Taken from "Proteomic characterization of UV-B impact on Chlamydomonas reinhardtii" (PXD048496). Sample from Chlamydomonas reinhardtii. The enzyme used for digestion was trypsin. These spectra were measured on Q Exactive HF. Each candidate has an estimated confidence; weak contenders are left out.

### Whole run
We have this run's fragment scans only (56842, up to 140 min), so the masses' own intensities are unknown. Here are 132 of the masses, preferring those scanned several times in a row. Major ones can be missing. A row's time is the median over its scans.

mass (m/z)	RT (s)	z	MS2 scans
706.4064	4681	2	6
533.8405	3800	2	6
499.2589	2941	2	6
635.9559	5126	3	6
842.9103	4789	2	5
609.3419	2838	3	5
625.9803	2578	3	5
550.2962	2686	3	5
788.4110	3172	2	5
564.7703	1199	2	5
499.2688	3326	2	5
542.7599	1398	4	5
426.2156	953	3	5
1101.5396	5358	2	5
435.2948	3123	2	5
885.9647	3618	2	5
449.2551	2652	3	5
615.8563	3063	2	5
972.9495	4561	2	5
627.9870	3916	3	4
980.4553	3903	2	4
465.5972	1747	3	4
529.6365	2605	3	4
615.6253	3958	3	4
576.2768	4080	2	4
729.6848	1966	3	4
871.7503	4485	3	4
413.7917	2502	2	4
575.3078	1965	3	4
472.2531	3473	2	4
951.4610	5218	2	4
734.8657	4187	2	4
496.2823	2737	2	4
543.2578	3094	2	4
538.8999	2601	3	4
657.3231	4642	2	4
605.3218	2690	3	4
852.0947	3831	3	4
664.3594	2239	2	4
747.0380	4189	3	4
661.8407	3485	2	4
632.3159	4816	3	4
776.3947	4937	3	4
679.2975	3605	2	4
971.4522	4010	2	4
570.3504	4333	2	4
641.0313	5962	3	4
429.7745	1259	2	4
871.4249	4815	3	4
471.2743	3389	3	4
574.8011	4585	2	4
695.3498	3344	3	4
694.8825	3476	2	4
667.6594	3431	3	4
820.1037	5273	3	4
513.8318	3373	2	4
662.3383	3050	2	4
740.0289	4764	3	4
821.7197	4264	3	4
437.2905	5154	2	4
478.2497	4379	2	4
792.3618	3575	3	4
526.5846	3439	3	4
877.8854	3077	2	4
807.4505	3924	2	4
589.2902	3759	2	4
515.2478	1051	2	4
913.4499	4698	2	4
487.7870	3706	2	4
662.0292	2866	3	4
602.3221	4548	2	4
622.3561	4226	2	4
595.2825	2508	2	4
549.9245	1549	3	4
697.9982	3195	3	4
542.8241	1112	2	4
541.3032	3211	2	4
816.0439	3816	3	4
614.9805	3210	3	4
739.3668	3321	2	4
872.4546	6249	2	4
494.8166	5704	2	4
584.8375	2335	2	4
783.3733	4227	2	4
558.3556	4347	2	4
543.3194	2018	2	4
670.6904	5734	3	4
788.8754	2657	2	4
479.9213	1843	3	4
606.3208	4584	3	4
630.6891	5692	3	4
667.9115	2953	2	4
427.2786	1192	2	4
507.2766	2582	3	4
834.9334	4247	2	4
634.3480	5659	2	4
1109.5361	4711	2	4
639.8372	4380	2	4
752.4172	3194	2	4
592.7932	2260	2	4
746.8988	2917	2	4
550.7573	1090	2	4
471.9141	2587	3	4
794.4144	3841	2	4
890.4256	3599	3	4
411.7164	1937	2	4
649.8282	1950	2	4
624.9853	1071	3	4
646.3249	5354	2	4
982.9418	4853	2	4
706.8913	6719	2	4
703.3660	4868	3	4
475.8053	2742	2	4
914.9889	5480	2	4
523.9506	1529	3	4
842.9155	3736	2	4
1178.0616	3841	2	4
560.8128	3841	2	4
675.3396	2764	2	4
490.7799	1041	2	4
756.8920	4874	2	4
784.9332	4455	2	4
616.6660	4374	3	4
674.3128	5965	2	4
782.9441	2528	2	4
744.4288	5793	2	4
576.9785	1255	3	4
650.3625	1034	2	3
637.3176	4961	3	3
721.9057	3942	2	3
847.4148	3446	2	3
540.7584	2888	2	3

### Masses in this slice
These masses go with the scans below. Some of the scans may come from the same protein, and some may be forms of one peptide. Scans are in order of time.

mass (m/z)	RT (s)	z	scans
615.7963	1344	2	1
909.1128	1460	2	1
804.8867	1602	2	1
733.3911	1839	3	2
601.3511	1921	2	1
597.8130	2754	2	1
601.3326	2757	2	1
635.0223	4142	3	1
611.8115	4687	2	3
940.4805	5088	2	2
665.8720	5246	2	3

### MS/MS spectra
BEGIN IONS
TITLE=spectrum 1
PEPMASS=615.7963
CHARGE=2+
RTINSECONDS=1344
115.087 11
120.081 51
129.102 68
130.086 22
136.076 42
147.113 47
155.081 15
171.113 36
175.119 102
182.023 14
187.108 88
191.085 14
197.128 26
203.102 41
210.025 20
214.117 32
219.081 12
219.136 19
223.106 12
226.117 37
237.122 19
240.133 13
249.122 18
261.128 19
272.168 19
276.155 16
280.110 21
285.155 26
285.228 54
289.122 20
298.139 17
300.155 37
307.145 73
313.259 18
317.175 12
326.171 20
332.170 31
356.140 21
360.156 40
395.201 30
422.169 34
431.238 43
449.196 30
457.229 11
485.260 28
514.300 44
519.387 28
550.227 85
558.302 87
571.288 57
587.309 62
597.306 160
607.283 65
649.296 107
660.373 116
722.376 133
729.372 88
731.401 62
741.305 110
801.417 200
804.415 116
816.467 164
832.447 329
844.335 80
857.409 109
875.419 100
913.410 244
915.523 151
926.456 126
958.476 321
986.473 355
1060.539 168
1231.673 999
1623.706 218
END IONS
Shortlist:
  AVFTYVQDC(+57.02)K (90%)
Source protein: Pherophorin domain-containing protein (CHLRE_12g549000v5, A8IYF5)
Peak labels: Imm-F = 120.08, y1-H2O = 129.10, y1-NH3 = 130.09, Imm-Y = 136.08, y1 = 147.11, b2 = 171.11, y2 = 307.15, y3 = 422.17, y4 = 550.23, precursor-NH3 2+ = 607.28, y5 = 649.30, y7 = 913.41

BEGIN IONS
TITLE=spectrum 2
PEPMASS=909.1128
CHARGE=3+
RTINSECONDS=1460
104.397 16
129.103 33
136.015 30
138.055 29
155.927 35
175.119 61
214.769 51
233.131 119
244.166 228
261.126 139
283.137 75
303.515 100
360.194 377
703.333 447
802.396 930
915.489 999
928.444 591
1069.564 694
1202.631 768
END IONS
Shortlist:
  M(+15.99)LVTNDTKDEEQTSTVIVNETSPR as its M+2 isotope (90%)
Source protein: C2 domain-containing protein (CHLRE_12g559450v5, A0A2K3D5L8)
Peak labels: y1 = 175.12, a2 = 233.13, b2 = 261.13, b3 = 360.19, y6 = 703.33, y7 = 802.40, y8 = 915.49, y11 = 1202.63

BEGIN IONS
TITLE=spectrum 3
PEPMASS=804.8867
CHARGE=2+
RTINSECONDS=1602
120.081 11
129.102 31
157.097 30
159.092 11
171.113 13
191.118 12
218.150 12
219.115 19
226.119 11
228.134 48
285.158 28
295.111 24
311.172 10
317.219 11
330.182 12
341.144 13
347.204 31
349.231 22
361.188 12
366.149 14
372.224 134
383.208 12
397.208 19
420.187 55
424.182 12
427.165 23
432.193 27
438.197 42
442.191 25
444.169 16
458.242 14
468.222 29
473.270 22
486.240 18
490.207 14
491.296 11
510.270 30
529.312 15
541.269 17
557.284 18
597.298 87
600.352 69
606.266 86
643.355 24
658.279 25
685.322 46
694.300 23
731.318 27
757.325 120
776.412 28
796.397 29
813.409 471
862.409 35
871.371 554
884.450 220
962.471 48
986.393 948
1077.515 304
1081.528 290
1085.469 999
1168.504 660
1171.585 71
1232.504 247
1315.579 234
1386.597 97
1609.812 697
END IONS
Shortlist:
  (-17.03)-QQPTWTAPQDTPAGK (90%)
Source protein: Pherophorin domain-containing protein (CHLRE_12g549000v5, A8IYF5)
Peak labels: y1-H2O = 129.10, Imm-W = 159.09, y4 = 372.22, b4-H2O = 420.19, b4 = 438.20, y5 = 473.27, b5-H2O = 606.27, y8-NH3 = 796.40, y8 = 813.41, y9 = 884.45, y11 = 1171.59
Probable second peptide in the scan: GVAFM(+15.99)VDNC(+57.02)SYTAR [z=2] - b2 = 157.10, b3 = 228.13, y3 = 347.20, y4 = 510.27, y5 = 597.30, y6 = 757.33, y7 = 871.37, y8 = 986.39, y9 = 1085.47, y10 = 1232.50

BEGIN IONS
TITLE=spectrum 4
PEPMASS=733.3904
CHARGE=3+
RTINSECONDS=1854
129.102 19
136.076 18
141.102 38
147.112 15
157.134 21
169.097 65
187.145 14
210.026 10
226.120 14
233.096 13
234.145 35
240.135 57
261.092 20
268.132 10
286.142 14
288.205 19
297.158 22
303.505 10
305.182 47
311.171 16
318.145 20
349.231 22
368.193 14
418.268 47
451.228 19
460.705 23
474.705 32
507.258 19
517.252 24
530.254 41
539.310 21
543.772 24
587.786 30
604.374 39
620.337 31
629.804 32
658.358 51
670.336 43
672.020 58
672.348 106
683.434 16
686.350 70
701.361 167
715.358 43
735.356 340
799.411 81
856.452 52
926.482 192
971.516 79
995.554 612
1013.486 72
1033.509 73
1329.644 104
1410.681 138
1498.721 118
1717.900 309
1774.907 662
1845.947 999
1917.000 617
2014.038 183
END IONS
Shortlist:
  ALPAAGPD(-18.01)GVRPPSPNDSVIASK (15%)
  ALPAAGPDGVRPPSPND(-18.01)SVIASK (15%)
  ALPAAGPDGVRPPS(-18.01)PNDSVIASK (5%)
  another sequence or form (65%)
Too few site-determining ions to place the modification firmly.
Source protein: Uncharacterized protein (CHLRE_12g519300v5, A8J635), if the peptide is right
Peak labels (best match): y1-H2O = 129.10, int PA-CO = 141.10, y1 = 147.11, a2 = 157.13, int PA = 169.10, int AGP = 226.12, y2 = 234.15, int PAA = 240.14, int PAAG = 297.16, y3 = 305.18, y4 = 418.27, y6 = 604.37, y21 3+ = 672.02, y21 3+ isotope = 672.35, y17 = 1717.90, y18 = 1774.91, y19 = 1845.95, y20 = 1917.00, y21 = 2014.04

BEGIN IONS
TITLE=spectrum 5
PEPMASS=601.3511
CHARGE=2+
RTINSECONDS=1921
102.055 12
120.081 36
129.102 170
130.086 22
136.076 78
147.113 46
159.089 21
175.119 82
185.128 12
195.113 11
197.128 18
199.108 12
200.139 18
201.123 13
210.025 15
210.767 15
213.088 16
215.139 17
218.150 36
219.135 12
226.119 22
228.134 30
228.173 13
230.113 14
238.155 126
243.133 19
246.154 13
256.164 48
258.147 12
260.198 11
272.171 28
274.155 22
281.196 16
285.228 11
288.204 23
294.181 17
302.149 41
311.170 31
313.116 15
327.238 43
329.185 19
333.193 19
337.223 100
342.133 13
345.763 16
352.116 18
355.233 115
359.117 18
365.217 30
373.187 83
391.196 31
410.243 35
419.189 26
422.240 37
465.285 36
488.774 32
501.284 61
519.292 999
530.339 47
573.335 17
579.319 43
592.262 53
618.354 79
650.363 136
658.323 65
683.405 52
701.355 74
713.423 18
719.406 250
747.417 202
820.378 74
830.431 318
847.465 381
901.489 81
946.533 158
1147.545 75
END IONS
Shortlist:
  (+27.99)-VKVQTVPGFAK (85%)
  another sequence or form (15%)
Source protein: CR057 protein (CHLRE_03g172300v5, Q84X74)
Peak labels: Imm-F = 120.08, y1-H2O = 129.10, y1-NH3 = 130.09, y1 = 147.11, int VP = 197.13, y2-H2O = 200.14, y2-NH3 = 201.12, y2 = 218.15, int VQ = 228.13, a2 = 228.17, int QT = 230.11, b2-H2O = 238.16, b2 = 256.16, int PGF = 302.15, a3 = 327.24, b3-H2O = 337.22, b3 = 355.23, y3 = 365.22, int PGFA = 373.19, b8-H2O 2+ = 410.24, y4 = 422.24, b4-H2O = 465.29, y5 = 519.29, y6 = 618.35, b6 = 683.41, y7 = 719.41, y8-NH3 = 830.43, y8 = 847.47, y9 = 946.53

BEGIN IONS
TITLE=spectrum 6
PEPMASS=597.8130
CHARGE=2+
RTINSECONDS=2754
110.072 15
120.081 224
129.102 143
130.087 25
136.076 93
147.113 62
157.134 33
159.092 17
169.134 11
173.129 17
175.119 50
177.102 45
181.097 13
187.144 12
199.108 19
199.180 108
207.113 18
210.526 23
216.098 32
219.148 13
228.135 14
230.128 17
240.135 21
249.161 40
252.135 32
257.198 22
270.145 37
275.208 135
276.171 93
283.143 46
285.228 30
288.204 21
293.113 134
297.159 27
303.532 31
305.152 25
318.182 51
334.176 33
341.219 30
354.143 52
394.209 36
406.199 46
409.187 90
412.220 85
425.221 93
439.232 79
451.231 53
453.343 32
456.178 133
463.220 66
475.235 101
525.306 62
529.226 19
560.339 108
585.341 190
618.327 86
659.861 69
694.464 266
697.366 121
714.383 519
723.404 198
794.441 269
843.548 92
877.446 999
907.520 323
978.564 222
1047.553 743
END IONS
Shortlist:
  FGLYEYFKK (99%)
Source protein: CR057 protein (CHLRE_03g172300v5, Q84X74)
Peak labels: Imm-F = 120.08, y1-H2O = 129.10, y1-NH3 = 130.09, Imm-Y = 136.08, y1 = 147.11, a2 = 177.10, y2-H2O = 257.20, y2 = 275.21, int FK = 276.17, int YE = 293.11, b3 = 318.18, int GLY = 334.18, int LYE = 406.20, int YFK = 439.23, int YEY = 456.18, int GLYE = 463.22, y4 = 585.34, y5 = 714.38, y6 = 877.45, y8 = 1047.55

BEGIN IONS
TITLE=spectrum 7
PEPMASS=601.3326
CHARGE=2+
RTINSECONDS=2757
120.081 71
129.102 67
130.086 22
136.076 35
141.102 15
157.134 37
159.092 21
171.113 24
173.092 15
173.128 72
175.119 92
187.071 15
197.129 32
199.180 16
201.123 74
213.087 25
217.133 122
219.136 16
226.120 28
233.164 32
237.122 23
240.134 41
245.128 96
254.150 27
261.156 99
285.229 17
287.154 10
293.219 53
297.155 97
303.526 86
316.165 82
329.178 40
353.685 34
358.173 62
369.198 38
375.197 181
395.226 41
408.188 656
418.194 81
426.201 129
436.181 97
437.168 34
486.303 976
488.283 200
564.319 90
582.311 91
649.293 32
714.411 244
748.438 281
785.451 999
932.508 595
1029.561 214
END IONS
Shortlist:
  ATPFALDPTIR (99%)
Source protein: Pherophorin domain-containing protein (CHLRE_12g549000v5, A8IYF5)
Peak labels: Imm-F = 120.08, b2 = 173.09, y1 = 175.12, int DP = 213.09, int PF-CO = 217.13, int PF = 245.13, int PFA = 316.17, y4 = 486.30, y6 = 714.41, y7 = 785.45, y8 = 932.51, y9 = 1029.56

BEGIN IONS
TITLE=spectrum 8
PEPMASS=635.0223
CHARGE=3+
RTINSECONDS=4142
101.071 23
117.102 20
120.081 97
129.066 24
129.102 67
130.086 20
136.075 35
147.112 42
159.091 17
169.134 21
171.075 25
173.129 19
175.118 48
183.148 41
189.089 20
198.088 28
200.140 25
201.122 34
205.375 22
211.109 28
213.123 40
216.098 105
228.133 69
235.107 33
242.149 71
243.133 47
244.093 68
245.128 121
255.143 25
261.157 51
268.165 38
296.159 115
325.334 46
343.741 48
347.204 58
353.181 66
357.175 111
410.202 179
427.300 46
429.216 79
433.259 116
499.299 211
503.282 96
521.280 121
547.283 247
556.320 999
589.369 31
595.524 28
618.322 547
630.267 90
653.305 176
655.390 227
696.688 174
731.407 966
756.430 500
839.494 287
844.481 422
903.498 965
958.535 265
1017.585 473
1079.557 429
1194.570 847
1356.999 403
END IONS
Shortlist:
  TNPFLADKLFTVGGVAPR (90%)
Source protein: C2 domain-containing protein (CHLRE_12g559450v5, A0A2K3D5L8)
Peak labels: Imm-F = 120.08, y1 = 175.12, b2-H2O = 198.09, b2 = 216.10, int GVA = 228.13, y2-NH3 = 255.14, int VAP = 268.17, y5 = 499.30, y6 = 556.32, y7 = 655.39, y8 = 756.43, y16 2+ = 844.48, y9 = 903.50

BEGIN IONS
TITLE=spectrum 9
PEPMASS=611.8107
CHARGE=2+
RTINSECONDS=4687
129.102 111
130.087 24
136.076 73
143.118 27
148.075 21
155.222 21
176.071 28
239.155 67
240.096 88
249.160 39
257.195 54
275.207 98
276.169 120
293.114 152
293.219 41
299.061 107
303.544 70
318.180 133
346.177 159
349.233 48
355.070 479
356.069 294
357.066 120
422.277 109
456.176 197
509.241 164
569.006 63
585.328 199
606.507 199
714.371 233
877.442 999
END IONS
Against scan 6, the neutral mass is about 28.00 Da heavier. The peaks in common include scan 6's y2, y4, y5 and y6. Moved by the same mass: scan 6's b3 to 346.18.
Shortlist:
  (+27.99)-FGLYEYFKK (90%)
Source protein: CR057 protein (CHLRE_03g172300v5, Q84X74)
Peak labels: y1-H2O = 129.10, y1-NH3 = 130.09, Imm-Y = 136.08, a1 = 148.08, b1 = 176.07, y2-H2O = 257.20, y2 = 275.21, int FK = 276.17, int YE = 293.11, a3 = 318.18, b3 = 346.18, y3 = 422.28, int YEY = 456.18, b4 = 509.24, y4 = 585.33, y5 = 714.37, y6 = 877.44

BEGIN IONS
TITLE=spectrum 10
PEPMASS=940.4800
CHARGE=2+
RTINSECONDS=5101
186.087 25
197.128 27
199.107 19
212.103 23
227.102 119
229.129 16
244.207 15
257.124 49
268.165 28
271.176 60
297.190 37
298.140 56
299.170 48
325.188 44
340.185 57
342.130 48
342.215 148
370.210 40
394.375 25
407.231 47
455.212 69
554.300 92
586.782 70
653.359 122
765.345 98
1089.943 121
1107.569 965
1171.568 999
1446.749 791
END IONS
Shortlist:
  GAGLAPEIPEDLYFM(+15.99)IK (90%)
Source protein: Small ribosomal subunit protein uS15 N-terminal domain-containing protein (CHLRE_07g331900v5, A8IGY1)
Peak labels: b3 = 186.09, a4 = 271.18, int APE = 298.14, b4 = 299.17, int PEI = 340.19, int PED = 342.13, a5 = 342.22, b5 = 370.21, y3 = 407.23, int IPED = 455.21, y4 = 554.30, int PEDLYF = 765.35, y9-CH4SO = 1107.57, y9 = 1171.57, y12-CH4SO = 1446.75

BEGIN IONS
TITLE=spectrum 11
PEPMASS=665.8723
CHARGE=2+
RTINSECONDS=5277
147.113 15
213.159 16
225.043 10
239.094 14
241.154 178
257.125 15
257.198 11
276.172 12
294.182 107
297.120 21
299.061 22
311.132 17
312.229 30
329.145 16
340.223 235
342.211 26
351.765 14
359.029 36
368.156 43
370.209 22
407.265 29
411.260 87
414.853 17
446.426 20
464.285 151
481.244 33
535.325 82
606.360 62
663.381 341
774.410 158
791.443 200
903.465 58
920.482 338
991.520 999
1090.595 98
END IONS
Shortlist:
  (+27.99)-VLVAEQGAAGLFK (85%)
  another sequence or form (15%)
Source protein: CR057 protein (CHLRE_03g172300v5, Q84X74)
Peak labels: y1 = 147.11, a2 = 213.16, b2 = 241.15, int QGA = 257.13, y2-H2O = 276.17, y2 = 294.18, int AEQ-H2O = 311.13, a3 = 312.23, int AEQ = 329.15, b3 = 340.22, y3 = 407.27, b4 = 411.26, y4 = 464.29, y5 = 535.33, y6 = 606.36, y7 = 663.38, y8-NH3 = 774.41, y8 = 791.44, y9-NH3 = 903.47, y9 = 920.48, y10 = 991.52, y11 = 1090.60

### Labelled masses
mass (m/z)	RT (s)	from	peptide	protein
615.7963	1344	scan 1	AVFTYVQDC(+57.02)K	Pherophorin domain-containing protein (A8IYF5)
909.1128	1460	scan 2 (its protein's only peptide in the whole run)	M(+15.99)LVTNDTKDEEQTSTVIVNETSPR as its M+2 isotope	C2 domain-containing protein (A0A2K3D5L8) (rests on one peptide)
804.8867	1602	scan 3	(-17.03)-QQPTWTAPQDTPAGK	Pherophorin domain-containing protein (A8IYF5)
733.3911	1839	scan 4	ALPAAGPD(-18.01)GVRPPSPNDSVIASK (only a guess)	Uncharacterized protein (A8J635), if the peptide is right
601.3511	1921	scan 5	(+27.99)-VKVQTVPGFAK	CR057 protein (Q84X74)
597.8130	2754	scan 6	FGLYEYFKK	CR057 protein (Q84X74)
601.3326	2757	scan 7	ATPFALDPTIR	Pherophorin domain-containing protein (A8IYF5)
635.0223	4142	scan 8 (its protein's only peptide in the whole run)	TNPFLADKLFTVGGVAPR	C2 domain-containing protein (A0A2K3D5L8) (rests on one peptide)
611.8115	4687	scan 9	(+27.99)-FGLYEYFKK	CR057 protein (Q84X74)
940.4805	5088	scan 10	GAGLAPEIPEDLYFM(+15.99)IK	Small ribosomal subunit protein uS15 N-terminal domain-containing protein (A8IGY1)
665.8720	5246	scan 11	(+27.99)-VLVAEQGAAGLFK	CR057 protein (Q84X74)

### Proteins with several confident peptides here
- Scans 1, 3 and 7: 3 peptides of Pherophorin domain-containing protein (CHLRE_12g549000v5, A8IYF5). These scans cover residues 103-117, 329-338 and 356-366 of its 493 residues.
- Scans 2 and 8: 2 peptides of C2 domain-containing protein (CHLRE_12g559450v5, A0A2K3D5L8). These scans cover residues 147-164 and 586-609 of its 701 residues.
- Scans 5, 6, 9 and 11: 3 peptides of CR057 protein (CHLRE_03g172300v5, Q84X74). These scans cover residues 106-118, 135-143 and 185-195 of its 351 residues.